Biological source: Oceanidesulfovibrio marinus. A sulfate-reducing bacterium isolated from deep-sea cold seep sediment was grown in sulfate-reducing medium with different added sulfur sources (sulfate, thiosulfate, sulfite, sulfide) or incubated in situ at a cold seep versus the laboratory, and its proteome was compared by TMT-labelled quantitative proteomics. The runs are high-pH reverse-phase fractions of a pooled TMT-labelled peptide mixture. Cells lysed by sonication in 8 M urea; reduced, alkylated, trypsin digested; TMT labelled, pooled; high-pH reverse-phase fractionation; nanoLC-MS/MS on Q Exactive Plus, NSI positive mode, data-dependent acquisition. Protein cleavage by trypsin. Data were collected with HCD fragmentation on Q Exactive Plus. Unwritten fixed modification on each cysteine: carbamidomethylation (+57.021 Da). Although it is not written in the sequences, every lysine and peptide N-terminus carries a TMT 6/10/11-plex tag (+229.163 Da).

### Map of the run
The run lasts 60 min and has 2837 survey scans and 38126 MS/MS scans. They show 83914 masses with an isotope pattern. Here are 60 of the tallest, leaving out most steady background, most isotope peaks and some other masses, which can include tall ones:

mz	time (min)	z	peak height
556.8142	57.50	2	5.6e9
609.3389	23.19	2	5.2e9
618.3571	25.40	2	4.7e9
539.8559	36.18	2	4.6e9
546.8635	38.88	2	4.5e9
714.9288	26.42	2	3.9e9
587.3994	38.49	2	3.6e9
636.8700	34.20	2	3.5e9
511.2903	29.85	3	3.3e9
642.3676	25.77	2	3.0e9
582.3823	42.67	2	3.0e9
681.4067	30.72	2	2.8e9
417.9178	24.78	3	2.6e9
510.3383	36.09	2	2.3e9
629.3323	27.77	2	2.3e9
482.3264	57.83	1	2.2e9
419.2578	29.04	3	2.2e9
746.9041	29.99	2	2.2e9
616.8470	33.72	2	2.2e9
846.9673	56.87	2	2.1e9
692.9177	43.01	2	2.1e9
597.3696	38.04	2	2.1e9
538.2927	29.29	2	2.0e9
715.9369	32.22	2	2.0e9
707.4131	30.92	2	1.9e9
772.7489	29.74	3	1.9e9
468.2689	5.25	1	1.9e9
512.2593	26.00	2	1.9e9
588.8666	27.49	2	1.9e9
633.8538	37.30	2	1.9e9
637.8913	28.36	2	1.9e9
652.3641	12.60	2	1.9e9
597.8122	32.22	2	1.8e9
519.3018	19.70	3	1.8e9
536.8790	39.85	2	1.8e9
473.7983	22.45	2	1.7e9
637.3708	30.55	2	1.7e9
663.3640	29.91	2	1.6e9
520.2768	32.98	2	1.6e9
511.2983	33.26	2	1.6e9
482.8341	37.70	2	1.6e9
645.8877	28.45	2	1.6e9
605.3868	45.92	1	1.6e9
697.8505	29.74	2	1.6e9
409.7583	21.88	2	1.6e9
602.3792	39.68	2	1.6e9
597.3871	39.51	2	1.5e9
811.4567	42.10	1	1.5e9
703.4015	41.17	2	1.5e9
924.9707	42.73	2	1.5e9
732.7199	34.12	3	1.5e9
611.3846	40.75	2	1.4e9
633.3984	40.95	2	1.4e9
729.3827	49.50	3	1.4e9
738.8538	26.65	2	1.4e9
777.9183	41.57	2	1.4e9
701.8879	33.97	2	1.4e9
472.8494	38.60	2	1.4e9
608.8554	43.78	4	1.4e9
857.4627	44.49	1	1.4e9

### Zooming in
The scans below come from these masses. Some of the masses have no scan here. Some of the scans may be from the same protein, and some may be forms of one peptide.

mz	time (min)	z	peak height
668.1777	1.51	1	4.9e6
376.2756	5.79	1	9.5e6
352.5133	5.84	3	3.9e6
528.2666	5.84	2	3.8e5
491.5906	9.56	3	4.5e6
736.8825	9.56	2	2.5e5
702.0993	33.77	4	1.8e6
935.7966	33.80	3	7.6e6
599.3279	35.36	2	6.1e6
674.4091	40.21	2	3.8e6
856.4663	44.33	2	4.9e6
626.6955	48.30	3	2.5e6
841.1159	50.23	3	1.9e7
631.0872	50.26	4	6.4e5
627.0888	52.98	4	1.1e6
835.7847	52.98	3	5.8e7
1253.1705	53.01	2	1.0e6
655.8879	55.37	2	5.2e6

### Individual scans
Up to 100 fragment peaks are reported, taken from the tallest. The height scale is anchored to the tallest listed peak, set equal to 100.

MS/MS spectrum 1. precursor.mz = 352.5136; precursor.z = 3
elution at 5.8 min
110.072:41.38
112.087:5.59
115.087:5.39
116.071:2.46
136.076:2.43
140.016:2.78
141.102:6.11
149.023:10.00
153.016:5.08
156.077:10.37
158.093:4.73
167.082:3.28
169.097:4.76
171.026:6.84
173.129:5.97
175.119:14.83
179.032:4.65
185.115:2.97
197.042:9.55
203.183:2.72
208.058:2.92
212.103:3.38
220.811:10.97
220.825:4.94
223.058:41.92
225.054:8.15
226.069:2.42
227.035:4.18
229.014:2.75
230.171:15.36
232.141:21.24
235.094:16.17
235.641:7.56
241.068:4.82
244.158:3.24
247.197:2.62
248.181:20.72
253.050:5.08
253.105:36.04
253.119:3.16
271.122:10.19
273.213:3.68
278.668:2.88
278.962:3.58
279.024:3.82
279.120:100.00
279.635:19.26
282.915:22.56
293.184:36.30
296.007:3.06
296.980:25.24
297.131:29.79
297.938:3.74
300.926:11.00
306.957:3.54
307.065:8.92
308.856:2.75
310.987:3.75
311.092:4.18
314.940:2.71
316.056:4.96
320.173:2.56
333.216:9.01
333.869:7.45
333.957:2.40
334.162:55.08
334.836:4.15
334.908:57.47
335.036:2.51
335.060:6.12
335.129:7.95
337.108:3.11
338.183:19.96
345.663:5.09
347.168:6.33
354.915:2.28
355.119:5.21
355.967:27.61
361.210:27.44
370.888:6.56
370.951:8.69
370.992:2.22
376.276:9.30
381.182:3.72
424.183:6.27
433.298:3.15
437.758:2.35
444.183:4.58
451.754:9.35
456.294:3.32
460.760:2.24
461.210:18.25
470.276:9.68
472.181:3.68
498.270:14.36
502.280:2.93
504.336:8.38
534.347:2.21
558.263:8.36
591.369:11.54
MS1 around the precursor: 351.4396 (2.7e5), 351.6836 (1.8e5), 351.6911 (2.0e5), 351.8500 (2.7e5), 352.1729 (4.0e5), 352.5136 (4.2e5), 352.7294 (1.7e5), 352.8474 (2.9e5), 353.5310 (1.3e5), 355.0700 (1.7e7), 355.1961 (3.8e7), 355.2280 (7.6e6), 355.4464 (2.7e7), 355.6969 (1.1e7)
Matches:
* MHPNDGR, 0.99
Protein: UDP-glucuronate decarboxylase (DQK91_06120, A0A6P1ZI53)
Peak annotations: 175.12 y1, 232.14 y2, 347.17 y3, 461.21 y4, 558.26 y5, 279.64 y5^2, 361.21 b1, 498.27 b2, 158.09 y1-NH3, 444.18 y4-NH3, 271.12 y5-NH3^2, 333.22 a1, 470.28 a2, 110.07 H immonium, 112.09 R-NH3 immonium, 230.17 tag ion

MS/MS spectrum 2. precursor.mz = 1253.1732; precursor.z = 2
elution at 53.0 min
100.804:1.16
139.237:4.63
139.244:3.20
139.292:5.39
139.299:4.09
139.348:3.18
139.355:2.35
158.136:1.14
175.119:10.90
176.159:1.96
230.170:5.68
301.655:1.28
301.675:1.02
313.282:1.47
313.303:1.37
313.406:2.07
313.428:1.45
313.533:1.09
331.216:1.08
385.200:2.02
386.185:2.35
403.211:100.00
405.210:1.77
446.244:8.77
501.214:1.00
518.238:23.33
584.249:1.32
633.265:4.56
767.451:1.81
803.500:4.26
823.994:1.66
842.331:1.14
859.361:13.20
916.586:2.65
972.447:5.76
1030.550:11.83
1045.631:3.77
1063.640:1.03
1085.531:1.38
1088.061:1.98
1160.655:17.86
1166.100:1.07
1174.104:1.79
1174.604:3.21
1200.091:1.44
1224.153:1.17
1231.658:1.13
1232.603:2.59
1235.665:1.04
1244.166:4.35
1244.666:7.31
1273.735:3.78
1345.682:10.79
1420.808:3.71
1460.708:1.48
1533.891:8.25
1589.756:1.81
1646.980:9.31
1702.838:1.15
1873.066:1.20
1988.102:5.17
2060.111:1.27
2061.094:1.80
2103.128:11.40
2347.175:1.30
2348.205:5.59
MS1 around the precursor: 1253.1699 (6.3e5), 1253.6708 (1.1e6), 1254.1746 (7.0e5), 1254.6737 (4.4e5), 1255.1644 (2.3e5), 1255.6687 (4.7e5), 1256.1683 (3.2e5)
Matches:
* TDKIEDIFILPEDDPMR, 0.99
Protein: Xanthine dehydrogenase family protein subunit M (DQK91_14280, A0A6P1ZIL5)
Peak annotations: 175.12 y1, 403.21 y3, 518.24 y4, 633.27 y5, 859.36 y7, 972.45 y8, 1085.53 y9, 1232.60 y10, 1345.68 y11, 1460.71 y12, 1589.76 y13, 1702.84 y14, 2060.11 y15, 1030.55 y15^2, 1088.06 y16^2, 331.22 b1, 446.24 b2, 803.50 b3, 916.59 b4, 1045.63 b5, 1160.66 b6, 1273.74 b7, 1420.81 b8, 1533.89 b9, 767.45 b9^2, 1646.98 b10, 823.99 b10^2, 1873.07 b12, 1988.10 b13, 2103.13 b14, 385.20 y3-H2O, 386.19 y3-NH3, 501.21 y4-NH3, 842.33 y7-NH3, 1244.17 prec-H2O^2, 1244.67 prec-NH3^2, 230.17 tag ion

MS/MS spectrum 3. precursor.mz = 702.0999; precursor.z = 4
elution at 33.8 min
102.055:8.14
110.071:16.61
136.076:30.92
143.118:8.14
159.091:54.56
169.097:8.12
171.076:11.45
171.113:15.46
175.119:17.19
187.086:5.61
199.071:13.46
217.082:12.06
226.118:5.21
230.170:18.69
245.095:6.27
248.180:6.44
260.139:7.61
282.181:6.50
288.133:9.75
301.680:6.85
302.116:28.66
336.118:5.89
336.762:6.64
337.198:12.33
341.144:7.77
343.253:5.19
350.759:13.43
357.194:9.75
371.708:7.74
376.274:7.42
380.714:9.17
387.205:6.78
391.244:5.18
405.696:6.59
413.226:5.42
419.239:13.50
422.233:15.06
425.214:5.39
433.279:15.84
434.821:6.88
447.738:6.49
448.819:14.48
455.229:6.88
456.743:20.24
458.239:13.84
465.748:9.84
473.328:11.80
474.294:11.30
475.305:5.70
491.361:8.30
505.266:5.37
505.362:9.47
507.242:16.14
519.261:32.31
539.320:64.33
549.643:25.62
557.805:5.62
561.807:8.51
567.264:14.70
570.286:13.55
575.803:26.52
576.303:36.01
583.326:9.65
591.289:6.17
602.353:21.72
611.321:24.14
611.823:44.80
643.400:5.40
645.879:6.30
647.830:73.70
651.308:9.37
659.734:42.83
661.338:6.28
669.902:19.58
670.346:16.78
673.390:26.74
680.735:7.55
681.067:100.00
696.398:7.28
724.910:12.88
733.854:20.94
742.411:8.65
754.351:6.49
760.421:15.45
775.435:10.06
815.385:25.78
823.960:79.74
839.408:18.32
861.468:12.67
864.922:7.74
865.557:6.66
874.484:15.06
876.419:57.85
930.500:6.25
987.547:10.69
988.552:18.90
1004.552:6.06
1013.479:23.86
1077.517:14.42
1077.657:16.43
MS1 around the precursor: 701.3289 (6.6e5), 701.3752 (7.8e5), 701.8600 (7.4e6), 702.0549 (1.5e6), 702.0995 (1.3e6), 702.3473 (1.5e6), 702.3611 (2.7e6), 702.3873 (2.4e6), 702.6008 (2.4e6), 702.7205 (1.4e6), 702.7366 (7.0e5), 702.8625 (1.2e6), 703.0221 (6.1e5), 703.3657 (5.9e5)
Matches:
* IMQASTSEVYGDPAIHPQPESYR, 0.99
Protein: UDP-glucuronate decarboxylase (DQK91_06120, A0A6P1ZI53)
Peak annotations: 175.12 y1, 425.21 y3, 651.31 y5, 876.42 y7, 1013.48 y8, 507.24 y8^2, 647.83 y11^2, 733.85 y13^2, 815.39 y14^2, 864.92 y15^2, 343.25 b1, 474.29 b2, 602.35 b3, 673.39 b4, 760.42 b5, 861.47 b6, 742.41 b5-H2O, 282.18 int. PAI, 336.12 int. YGD, 341.14 int. GDPA, 419.24 int. PAIH, 102.06 E immonium, 110.07 H immonium, 136.08 Y immonium, 230.17 tag ion

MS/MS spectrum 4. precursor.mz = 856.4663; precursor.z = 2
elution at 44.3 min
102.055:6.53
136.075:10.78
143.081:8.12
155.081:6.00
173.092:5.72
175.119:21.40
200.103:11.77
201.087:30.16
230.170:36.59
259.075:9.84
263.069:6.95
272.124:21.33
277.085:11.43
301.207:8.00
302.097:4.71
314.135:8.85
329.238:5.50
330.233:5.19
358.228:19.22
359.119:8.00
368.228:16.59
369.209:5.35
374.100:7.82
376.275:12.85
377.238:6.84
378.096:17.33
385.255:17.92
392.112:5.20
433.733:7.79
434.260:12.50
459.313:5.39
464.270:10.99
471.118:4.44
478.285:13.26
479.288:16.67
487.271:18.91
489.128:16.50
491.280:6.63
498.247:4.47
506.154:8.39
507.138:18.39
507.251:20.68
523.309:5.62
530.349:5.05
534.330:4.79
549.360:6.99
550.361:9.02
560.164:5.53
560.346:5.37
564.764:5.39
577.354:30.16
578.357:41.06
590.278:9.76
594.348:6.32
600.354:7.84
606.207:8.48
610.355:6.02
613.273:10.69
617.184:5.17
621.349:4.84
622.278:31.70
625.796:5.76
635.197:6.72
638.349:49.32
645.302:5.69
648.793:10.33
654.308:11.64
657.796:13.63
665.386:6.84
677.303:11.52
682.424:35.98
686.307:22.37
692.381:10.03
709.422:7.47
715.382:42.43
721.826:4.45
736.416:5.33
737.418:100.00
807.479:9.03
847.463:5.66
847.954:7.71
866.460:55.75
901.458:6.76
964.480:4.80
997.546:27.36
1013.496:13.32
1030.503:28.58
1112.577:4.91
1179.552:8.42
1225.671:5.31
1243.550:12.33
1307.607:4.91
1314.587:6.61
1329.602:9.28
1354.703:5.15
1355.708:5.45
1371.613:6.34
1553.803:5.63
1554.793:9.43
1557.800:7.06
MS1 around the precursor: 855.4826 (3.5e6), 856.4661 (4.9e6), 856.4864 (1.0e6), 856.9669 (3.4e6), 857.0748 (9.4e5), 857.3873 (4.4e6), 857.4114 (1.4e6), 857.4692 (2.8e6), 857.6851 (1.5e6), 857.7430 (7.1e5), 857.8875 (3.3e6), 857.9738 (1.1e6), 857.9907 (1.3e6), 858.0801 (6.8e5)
Matches:
* QELDWEPTVPLR, 0.99
Protein: UDP-glucuronate decarboxylase (DQK91_06120, A0A6P1ZI53)
Peak annotations: 175.12 y1, 385.26 y3, 682.42 y6, 997.55 y8, 1112.58 y9, 1354.70 y11, 358.23 b1, 487.27 b2, 600.35 b3, 715.38 b4, 901.46 b5, 1030.50 b6, 368.23 y3-NH3, 330.23 a1, 847.46 prec-H2O^2, 847.95 prec-NH3^2, 102.06 E immonium, 230.17 tag ion, 1355.71 y11 M+1

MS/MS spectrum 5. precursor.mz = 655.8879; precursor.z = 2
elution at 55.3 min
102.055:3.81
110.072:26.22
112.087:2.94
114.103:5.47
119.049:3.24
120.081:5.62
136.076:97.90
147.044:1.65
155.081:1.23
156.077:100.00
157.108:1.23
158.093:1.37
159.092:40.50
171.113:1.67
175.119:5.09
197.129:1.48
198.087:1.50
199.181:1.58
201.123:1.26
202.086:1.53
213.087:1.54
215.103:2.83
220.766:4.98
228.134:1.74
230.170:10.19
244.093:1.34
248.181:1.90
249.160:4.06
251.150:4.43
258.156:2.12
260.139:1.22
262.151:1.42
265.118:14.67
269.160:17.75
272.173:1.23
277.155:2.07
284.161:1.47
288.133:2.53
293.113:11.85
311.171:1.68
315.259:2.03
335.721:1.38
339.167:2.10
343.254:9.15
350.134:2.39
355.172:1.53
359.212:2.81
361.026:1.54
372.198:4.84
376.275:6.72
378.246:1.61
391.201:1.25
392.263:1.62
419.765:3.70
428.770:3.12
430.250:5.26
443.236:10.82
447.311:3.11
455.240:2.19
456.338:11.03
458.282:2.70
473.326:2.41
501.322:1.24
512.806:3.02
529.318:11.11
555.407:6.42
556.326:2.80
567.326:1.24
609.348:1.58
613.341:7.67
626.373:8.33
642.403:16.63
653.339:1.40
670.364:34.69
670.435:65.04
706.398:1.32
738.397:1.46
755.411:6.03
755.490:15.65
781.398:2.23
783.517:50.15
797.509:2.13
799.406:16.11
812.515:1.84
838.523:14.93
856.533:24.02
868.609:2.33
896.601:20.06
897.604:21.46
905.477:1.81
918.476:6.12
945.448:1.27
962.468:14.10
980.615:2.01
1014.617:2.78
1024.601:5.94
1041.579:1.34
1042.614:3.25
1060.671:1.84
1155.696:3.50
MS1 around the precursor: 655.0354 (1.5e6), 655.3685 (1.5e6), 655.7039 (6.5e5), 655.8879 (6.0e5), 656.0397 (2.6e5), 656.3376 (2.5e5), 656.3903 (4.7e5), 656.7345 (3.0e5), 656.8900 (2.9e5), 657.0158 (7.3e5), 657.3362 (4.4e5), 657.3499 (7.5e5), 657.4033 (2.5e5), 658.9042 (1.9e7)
Matches:
* EAVLLTWLH, 0.99
Protein: tRNA (N6-threonylcarbamoyladenosine(37)-N6)-methyltransferase TrmO (tsaA, A0A6P1ZH42)
Peak annotations: 156.08 y1, 269.16 y2, 455.24 y3, 359.21 b1, 430.25 b2, 529.32 b3, 642.40 b4, 755.49 b5, 856.53 b6, 1042.61 b7, 1155.70 b8, 251.15 y2-H2O, 838.52 b6-H2O, 1024.60 b7-H2O, 501.32 a3, 1014.62 a7, 102.06 E immonium, 110.07 H immonium, 159.09 W immonium, 230.17 tag ion

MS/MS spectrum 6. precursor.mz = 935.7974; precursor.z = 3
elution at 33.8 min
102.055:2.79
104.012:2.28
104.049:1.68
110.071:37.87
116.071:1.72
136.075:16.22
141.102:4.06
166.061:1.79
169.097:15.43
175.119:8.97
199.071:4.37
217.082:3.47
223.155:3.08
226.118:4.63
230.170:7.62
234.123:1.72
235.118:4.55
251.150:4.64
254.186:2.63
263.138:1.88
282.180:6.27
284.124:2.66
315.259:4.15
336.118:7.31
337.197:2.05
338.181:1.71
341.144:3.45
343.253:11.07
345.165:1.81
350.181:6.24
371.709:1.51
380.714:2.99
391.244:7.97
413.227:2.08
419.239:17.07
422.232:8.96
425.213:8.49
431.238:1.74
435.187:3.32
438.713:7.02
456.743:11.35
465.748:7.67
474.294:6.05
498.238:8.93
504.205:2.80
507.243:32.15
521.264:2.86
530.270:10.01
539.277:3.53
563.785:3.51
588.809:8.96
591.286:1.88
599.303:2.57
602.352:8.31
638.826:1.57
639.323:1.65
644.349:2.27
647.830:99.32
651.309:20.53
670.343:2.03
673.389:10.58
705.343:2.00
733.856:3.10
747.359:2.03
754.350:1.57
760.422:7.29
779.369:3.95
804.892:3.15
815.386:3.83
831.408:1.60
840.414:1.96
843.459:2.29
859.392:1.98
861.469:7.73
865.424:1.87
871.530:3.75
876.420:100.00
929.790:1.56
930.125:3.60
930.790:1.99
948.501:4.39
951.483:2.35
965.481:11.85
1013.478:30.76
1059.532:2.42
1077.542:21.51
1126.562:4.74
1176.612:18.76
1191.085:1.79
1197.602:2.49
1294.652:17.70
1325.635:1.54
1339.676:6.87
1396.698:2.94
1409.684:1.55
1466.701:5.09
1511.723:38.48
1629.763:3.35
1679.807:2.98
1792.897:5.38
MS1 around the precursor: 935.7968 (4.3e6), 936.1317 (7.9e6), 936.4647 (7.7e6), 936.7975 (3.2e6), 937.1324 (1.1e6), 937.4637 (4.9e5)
The same neutral mass as scan 3, in a different charge state and at about the same time. Recurring here: scan 3's y3, y5, y7, y8, y8^2, y11^2, y13^2 and y14^2.
Matches:
* IMQASTSEVYGDPAIHPQPESYR, 0.99
Protein: UDP-glucuronate decarboxylase (DQK91_06120, A0A6P1ZI53)
Peak annotations: 175.12 y1, 338.18 y2, 425.21 y3, 651.31 y5, 779.37 y6, 876.42 y7, 438.71 y7^2, 1013.48 y8, 507.24 y8^2, 1126.56 y9, 563.79 y9^2, 1197.60 y10, 599.30 y10^2, 1294.65 y11, 647.83 y11^2, 1409.68 y12, 705.34 y12^2, 1466.70 y13, 733.86 y13^2, 1629.76 y14, 815.39 y14^2, 343.25 b1, 474.29 b2, 602.35 b3, 673.39 b4, 760.42 b5, 861.47 b6, 948.50 b7, 1077.54 b8, 1176.61 b9, 1339.68 b10, 1396.70 b11, 1511.72 b12, 1679.81 b14, 1792.90 b15, 965.48 b16^2, 1191.09 b20^2, 859.39 y7-NH3, 498.24 y8-H2O^2, 638.83 y11-H2O^2, 639.32 y11-NH3^2, 843.46 b6-H2O, 1059.53 b8-H2O, 315.26 a1, 929.79 prec-H2O^3, 930.13 prec-NH3^3, 141.10 int. PA-CO, 169.10 int. PA, 199.07 int. SE-H2O, 217.08 int. SE, 223.16 int. IH-CO, 226.12 int. PQ, 235.12 int. HP, 251.15 int. IH, 263.14 int. VY, 282.18 int. PAI, 284.12 int. DPA, 336.12 int. YGD, 341.14 int. GDPA, 419.24 int. PAIH, 435.19 int. VYGD, 644.35 int. PAIHPQ, 102.06 E immonium, 110.07 H immonium, 136.08 Y immonium, 230.17 tag ion

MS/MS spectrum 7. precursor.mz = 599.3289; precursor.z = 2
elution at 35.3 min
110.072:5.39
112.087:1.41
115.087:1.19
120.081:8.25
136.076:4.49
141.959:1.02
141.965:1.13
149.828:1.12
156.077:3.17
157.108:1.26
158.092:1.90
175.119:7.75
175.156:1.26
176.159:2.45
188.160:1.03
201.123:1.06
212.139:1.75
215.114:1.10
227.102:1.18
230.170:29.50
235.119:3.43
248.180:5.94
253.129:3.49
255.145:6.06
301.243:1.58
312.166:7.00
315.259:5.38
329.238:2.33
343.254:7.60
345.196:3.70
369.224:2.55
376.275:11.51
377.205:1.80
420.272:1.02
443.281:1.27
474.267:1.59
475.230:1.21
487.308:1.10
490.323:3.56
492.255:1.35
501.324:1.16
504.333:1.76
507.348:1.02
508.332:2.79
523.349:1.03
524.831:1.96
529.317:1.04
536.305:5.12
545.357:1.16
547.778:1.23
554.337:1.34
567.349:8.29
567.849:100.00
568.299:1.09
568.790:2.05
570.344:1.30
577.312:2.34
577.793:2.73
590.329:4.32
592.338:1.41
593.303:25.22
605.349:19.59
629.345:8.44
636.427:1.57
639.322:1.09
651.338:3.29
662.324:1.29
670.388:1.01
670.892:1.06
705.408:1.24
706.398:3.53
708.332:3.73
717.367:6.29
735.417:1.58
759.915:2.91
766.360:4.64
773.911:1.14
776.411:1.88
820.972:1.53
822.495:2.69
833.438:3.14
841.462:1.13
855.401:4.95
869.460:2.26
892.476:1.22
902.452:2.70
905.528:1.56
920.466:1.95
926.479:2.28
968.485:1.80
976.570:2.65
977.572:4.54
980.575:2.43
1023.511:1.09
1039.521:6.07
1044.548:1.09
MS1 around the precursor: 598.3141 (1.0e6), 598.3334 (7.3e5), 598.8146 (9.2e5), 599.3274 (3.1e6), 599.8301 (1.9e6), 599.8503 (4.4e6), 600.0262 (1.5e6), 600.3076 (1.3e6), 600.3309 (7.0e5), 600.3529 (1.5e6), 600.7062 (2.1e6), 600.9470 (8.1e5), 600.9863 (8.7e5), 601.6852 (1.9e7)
Matches:
* IFN(deam)TYGPR, 0.99
Protein: UDP-glucuronate decarboxylase (DQK91_06120, A0A6P1ZI53)
Peak annotations: 175.12 y1, 492.26 y4, 593.30 y5, 708.33 y6, 855.40 y7, 343.25 b1, 490.32 b2, 605.35 b3, 706.40 b4, 869.46 b5, 926.48 b6, 157.11 y1-H2O, 158.09 y1-NH3, 255.15 y2-NH3, 312.17 y3-NH3, 475.23 y4-NH3, 315.26 a1, 841.46 a5, 112.09 R-NH3 immonium, 120.08 F immonium, 136.08 Y immonium, 230.17 tag ion

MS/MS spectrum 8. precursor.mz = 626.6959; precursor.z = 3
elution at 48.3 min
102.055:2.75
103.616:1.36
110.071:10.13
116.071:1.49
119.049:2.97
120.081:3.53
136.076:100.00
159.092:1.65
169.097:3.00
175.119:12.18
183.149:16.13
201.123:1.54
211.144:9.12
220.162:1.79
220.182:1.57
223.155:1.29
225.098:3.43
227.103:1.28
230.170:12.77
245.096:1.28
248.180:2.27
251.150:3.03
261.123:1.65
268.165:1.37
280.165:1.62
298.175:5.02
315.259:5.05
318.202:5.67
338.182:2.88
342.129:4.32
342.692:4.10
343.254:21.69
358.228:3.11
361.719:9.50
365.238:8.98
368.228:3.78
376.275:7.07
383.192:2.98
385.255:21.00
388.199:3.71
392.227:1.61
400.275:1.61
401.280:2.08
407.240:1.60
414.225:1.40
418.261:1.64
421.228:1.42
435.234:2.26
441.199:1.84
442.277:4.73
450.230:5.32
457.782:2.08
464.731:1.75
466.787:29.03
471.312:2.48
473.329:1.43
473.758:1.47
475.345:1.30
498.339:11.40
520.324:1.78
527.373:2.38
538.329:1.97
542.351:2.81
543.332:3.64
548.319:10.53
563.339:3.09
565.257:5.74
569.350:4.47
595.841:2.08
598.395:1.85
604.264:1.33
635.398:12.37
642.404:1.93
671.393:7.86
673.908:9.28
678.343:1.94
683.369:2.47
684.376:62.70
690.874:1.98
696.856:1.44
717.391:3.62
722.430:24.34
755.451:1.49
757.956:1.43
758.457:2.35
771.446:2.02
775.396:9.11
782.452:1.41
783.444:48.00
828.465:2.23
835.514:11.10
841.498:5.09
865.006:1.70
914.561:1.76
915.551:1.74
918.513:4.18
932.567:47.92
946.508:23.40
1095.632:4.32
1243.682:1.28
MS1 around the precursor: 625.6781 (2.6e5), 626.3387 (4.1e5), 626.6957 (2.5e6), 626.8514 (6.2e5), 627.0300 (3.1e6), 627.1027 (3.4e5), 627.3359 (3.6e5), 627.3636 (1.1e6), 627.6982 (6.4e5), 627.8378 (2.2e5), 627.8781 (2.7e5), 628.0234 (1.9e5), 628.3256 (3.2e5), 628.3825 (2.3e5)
Matches:
* LPEDVYPLSHLPIR, 0.99
Protein: ABC transporter permease (E8L03_16610, A0ABX6NJR3)
Peak annotations: 175.12 y1, 385.26 y3, 498.34 y4, 635.40 y5, 318.20 y5^2, 722.43 y6, 361.72 y6^2, 835.51 y7, 418.26 y7^2, 932.57 y8, 466.79 y8^2, 1095.63 y9, 548.32 y9^2, 343.25 b1, 569.35 b3, 684.38 b4, 783.44 b5, 946.51 b6, 1243.68 b9, 690.87 b10^2, 368.23 y3-NH3, 914.56 y8-H2O, 457.78 y8-H2O^2, 315.26 a1, 755.45 a5, 918.51 a6, 183.15 int. PL-CO, 201.12 int. LS, 211.14 int. PL, 223.16 int. HL-CO, 225.10 int. SH, 227.10 int. PE, 251.15 int. HL, 261.12 int. YP, 280.17 int. PLS-H2O, 298.18 int. PLS, 338.18 int. LSH, 342.13 int. PED, 435.23 int. PLSH, 441.20 int. PEDV, 604.26 int. PEDVY, 102.06 E immonium, 110.07 H immonium, 136.08 Y immonium, 230.17 tag ion

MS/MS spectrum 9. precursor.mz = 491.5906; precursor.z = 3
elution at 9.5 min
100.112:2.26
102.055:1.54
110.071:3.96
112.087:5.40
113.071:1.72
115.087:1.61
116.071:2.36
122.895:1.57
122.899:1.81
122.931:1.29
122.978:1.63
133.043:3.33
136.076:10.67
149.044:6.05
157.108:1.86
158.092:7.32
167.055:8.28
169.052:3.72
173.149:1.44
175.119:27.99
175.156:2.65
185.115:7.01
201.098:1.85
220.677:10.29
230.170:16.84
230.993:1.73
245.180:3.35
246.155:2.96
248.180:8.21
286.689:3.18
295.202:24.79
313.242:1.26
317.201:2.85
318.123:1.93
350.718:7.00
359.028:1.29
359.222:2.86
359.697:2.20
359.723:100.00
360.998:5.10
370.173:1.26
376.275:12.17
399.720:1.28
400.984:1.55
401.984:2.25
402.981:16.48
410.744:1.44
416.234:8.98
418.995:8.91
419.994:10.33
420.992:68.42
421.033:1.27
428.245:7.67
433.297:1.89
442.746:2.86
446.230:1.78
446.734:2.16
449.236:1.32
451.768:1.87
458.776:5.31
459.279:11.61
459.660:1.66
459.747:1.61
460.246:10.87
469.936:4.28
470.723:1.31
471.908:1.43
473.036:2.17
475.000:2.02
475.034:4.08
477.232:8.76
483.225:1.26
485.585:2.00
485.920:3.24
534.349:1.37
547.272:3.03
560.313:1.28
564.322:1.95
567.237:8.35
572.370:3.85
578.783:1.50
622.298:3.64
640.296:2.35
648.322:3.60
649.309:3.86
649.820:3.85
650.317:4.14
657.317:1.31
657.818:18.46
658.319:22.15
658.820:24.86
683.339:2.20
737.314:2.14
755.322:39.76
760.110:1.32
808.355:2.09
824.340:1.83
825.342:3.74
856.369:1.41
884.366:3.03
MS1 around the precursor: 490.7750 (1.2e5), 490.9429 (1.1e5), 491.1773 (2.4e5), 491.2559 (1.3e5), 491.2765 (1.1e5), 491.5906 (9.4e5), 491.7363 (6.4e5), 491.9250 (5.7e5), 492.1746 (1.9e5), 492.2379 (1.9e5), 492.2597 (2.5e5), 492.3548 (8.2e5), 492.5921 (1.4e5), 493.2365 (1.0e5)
Matches:
* SCYDEGKR, 0.98
Protein: UDP-glucuronate decarboxylase (DQK91_06120, A0A6P1ZI53)
Peak annotations: 175.12 y1, 295.20 y3^2, 359.72 y4^2, 578.78 y7^2, 317.20 b1, 477.23 b2, 640.30 b3, 755.32 b4, 884.37 b5, 649.82 b7^2, 157.11 y1-H2O, 158.09 y1-NH3, 572.37 y3-NH3, 286.69 y3-NH3^2, 350.72 y4-H2O^2, 737.31 b4-H2O, 449.24 a2, 856.37 a5, 485.59 prec-H2O^3, 102.06 E immonium, 112.09 R-NH3 immonium, 133.04 C(cam) immonium, 136.08 Y immonium, 230.17 tag ion, 485.92 prec-H2O^3 M+1, 650.32 b7^2 M+1

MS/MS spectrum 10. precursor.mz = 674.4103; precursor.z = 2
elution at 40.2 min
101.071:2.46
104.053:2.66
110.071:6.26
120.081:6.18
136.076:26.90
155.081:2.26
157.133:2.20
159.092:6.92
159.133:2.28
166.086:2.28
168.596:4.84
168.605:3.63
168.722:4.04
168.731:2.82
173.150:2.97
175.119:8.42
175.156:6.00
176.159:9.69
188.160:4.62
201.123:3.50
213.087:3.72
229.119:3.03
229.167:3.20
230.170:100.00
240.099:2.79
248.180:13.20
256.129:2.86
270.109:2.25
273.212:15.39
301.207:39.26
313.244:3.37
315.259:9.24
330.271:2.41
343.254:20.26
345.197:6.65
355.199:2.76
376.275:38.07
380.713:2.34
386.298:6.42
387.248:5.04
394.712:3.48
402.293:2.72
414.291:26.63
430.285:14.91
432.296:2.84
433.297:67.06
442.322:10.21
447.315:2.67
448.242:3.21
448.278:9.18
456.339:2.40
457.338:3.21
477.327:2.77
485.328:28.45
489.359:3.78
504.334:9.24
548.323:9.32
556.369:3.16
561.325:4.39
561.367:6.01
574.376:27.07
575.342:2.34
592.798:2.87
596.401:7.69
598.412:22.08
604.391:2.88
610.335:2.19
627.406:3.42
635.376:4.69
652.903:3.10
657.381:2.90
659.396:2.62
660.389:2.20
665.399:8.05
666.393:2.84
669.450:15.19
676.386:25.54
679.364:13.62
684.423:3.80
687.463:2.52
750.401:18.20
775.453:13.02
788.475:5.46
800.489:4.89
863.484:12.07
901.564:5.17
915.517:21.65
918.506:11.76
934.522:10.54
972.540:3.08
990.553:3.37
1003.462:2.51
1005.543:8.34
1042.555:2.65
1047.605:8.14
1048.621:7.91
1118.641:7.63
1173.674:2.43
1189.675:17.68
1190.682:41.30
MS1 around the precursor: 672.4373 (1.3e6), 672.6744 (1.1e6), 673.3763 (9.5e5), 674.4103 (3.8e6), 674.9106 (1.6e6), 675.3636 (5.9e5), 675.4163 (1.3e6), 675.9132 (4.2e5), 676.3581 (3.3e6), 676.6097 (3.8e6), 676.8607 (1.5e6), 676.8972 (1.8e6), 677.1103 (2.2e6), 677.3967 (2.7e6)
Matches:
* ALALAMDGK, 0.99
Protein: Xanthine dehydrogenase family protein subunit M (DQK91_14280, A0A6P1ZIL5)
Peak annotations: 376.28 y1, 433.30 y2, 548.32 y3, 679.36 y4, 750.40 y5, 863.48 y6, 934.52 y7, 1047.61 y8, 301.21 b1, 414.29 b2, 485.33 b3, 598.41 b4, 669.45 b5, 800.49 b6, 915.52 b7, 972.54 b8, 273.21 a1, 386.30 a2, 665.40 prec-H2O^2, 104.05 M immonium, 230.17 tag ion

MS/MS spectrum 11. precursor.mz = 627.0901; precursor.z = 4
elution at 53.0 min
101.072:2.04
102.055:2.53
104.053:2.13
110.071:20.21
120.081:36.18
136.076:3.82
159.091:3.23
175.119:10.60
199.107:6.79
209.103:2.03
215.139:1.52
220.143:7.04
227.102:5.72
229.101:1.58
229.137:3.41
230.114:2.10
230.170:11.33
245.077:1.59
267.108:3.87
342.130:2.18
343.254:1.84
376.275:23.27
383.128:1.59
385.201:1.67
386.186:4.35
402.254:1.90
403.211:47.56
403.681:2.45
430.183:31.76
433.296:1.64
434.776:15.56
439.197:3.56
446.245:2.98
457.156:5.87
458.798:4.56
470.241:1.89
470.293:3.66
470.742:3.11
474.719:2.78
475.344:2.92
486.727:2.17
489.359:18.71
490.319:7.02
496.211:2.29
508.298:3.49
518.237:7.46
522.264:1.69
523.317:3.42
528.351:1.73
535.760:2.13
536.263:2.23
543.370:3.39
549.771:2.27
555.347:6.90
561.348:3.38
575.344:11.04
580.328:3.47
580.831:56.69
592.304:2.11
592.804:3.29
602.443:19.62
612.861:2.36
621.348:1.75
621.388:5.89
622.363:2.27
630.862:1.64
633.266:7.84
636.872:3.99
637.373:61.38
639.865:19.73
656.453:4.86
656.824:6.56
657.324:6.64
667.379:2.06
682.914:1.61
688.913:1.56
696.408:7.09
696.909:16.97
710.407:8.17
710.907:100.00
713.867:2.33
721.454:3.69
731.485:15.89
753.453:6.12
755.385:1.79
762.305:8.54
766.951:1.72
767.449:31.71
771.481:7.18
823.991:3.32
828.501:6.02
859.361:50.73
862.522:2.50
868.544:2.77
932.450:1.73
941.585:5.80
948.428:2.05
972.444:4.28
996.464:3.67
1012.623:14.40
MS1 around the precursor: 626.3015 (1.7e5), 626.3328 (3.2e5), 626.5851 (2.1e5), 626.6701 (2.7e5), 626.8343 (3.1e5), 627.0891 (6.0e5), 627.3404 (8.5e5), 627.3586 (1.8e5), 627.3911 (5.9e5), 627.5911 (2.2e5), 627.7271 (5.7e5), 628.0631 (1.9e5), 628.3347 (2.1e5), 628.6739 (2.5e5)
The same neutral mass as scan 2, in a different charge state and at about the same time. Shared peaks include that scan's b9^2, b10^2, y1, y3, y4, y5, y7 and y8.
Matches:
* TDKIEDIFILPEDDPMR, 0.99
Protein: Xanthine dehydrogenase family protein subunit M (DQK91_14280, A0A6P1ZIL5)
Peak annotations: 175.12 y1, 403.21 y3, 518.24 y4, 633.27 y5, 762.31 y6, 859.36 y7, 430.18 y7^2, 972.44 y8, 486.73 y8^2, 446.25 b2, 402.25 b3^2, 458.80 b4^2, 523.32 b5^2, 580.83 b6^2, 637.37 b7^2, 710.91 b8^2, 767.45 b9^2, 823.99 b10^2, 385.20 y3-H2O, 386.19 y3-NH3, 199.11 int. PE-CO, 227.10 int. PE, 229.10 int. PM, 245.08 int. ED, 342.13 int. PED, 457.16 int. PEDD, 102.06 E immonium, 104.05 M immonium, 120.08 F immonium, 230.17 tag ion

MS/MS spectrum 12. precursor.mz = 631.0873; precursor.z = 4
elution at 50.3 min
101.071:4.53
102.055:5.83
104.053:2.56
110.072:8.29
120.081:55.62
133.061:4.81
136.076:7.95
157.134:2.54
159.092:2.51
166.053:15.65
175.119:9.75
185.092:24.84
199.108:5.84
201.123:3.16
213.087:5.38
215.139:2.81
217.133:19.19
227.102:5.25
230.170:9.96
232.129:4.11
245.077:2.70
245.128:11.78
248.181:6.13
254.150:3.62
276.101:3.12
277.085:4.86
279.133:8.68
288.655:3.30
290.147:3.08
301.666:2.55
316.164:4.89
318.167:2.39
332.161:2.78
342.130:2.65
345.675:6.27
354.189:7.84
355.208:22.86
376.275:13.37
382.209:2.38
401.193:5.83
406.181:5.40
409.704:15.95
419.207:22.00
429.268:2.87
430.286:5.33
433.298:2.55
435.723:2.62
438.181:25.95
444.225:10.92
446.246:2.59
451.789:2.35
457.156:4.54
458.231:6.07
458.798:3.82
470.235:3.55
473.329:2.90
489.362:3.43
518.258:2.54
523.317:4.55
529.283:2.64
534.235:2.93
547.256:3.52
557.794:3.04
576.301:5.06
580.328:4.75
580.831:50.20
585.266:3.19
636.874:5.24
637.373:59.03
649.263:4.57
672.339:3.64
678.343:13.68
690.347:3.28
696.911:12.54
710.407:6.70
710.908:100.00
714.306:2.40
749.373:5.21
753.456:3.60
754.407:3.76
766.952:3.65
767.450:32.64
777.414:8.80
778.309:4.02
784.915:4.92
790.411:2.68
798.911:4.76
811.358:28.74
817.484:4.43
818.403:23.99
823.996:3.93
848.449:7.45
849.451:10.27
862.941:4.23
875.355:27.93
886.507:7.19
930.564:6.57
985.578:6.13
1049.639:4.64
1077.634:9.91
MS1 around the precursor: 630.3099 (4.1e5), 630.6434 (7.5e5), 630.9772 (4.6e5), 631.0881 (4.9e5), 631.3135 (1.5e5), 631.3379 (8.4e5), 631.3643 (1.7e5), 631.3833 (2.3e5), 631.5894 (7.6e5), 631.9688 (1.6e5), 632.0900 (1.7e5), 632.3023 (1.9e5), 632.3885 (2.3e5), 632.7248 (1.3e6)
Compared with scan 2, this peptide measures about 15.99 Da heavier. Recurring here: scan 2's b2, b9^2, b10^2 and y1. Moved by the same mass: that scan's y3 to 419.21, y4 to 534.24, y5 to 649.26, y7 to 875.36.
Matches:
* TDKIEDIFILPEDDPM(ox)R, 0.99
Protein: Xanthine dehydrogenase family protein subunit M (DQK91_14280, A0A6P1ZIL5)
Peak annotations: 175.12 y1, 419.21 y3, 534.24 y4, 649.26 y5, 778.31 y6, 875.36 y7, 438.18 y7^2, 446.25 b2, 458.80 b4^2, 523.32 b5^2, 580.83 b6^2, 637.37 b7^2, 710.91 b8^2, 767.45 b9^2, 824.00 b10^2, 355.21 y3-CH4SO, 470.24 y4-CH4SO, 585.27 y5-CH4SO, 714.31 y6-CH4SO, 811.36 y7-CH4SO, 406.18 y7-CH4SO^2, 672.34 y11-H2O^2, 185.09 int. DP-CO, 199.11 int. PE-CO, 213.09 int. DP, 227.10 int. PE, 245.08 int. ED, 342.13 int. PED, 457.16 int. PEDD, 102.06 E immonium, 104.05 M immonium, 120.08 F immonium, 230.17 tag ion

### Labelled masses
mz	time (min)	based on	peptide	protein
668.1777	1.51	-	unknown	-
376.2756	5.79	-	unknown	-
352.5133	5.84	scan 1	MHPNDGR	UDP-glucuronate decarboxylase (A0A6P1ZI53)
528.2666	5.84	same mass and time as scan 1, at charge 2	MHPNDGR	UDP-glucuronate decarboxylase (A0A6P1ZI53)
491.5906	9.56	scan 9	SCYDEGKR	UDP-glucuronate decarboxylase (A0A6P1ZI53)
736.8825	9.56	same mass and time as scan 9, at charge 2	SCYDEGKR	UDP-glucuronate decarboxylase (A0A6P1ZI53)
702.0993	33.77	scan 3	IMQASTSEVYGDPAIHPQPESYR	UDP-glucuronate decarboxylase (A0A6P1ZI53)
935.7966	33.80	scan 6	IMQASTSEVYGDPAIHPQPESYR	UDP-glucuronate decarboxylase (A0A6P1ZI53)
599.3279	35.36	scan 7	IFN(deam)TYGPR	UDP-glucuronate decarboxylase (A0A6P1ZI53)
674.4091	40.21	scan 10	ALALAMDGK	Xanthine dehydrogenase family protein subunit M (A0A6P1ZIL5)
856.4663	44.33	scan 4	QELDWEPTVPLR	UDP-glucuronate decarboxylase (A0A6P1ZI53)
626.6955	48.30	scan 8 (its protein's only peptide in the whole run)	LPEDVYPLSHLPIR	ABC transporter permease (A0ABX6NJR3) (rests on one peptide)
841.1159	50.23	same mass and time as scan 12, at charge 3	TDKIEDIFILPEDDPM(ox)R	Xanthine dehydrogenase family protein subunit M (A0A6P1ZIL5)
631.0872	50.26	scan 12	TDKIEDIFILPEDDPM(ox)R	Xanthine dehydrogenase family protein subunit M (A0A6P1ZIL5)
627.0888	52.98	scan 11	TDKIEDIFILPEDDPMR	Xanthine dehydrogenase family protein subunit M (A0A6P1ZIL5)
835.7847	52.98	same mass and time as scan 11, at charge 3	TDKIEDIFILPEDDPMR	Xanthine dehydrogenase family protein subunit M (A0A6P1ZIL5)
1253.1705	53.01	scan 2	TDKIEDIFILPEDDPMR	Xanthine dehydrogenase family protein subunit M (A0A6P1ZIL5)
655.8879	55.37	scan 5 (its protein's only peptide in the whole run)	EAVLLTWLH	tsaA (rests on one peptide)

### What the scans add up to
- Scans 1, 3, 4, 6, 7 and 9: 5 peptides of UDP-glucuronate decarboxylase (DQK91_06120, A0A6P1ZI53). These scans cover residues 113-135, 145-152, 174-188 and 288-299 of its 336 residues.
- Scans 2, 10, 11 and 12: 2 peptides of Xanthine dehydrogenase family protein subunit M (DQK91_14280, A0A6P1ZIL5). These scans cover residues 184-200 and 245-253 of its 326 residues.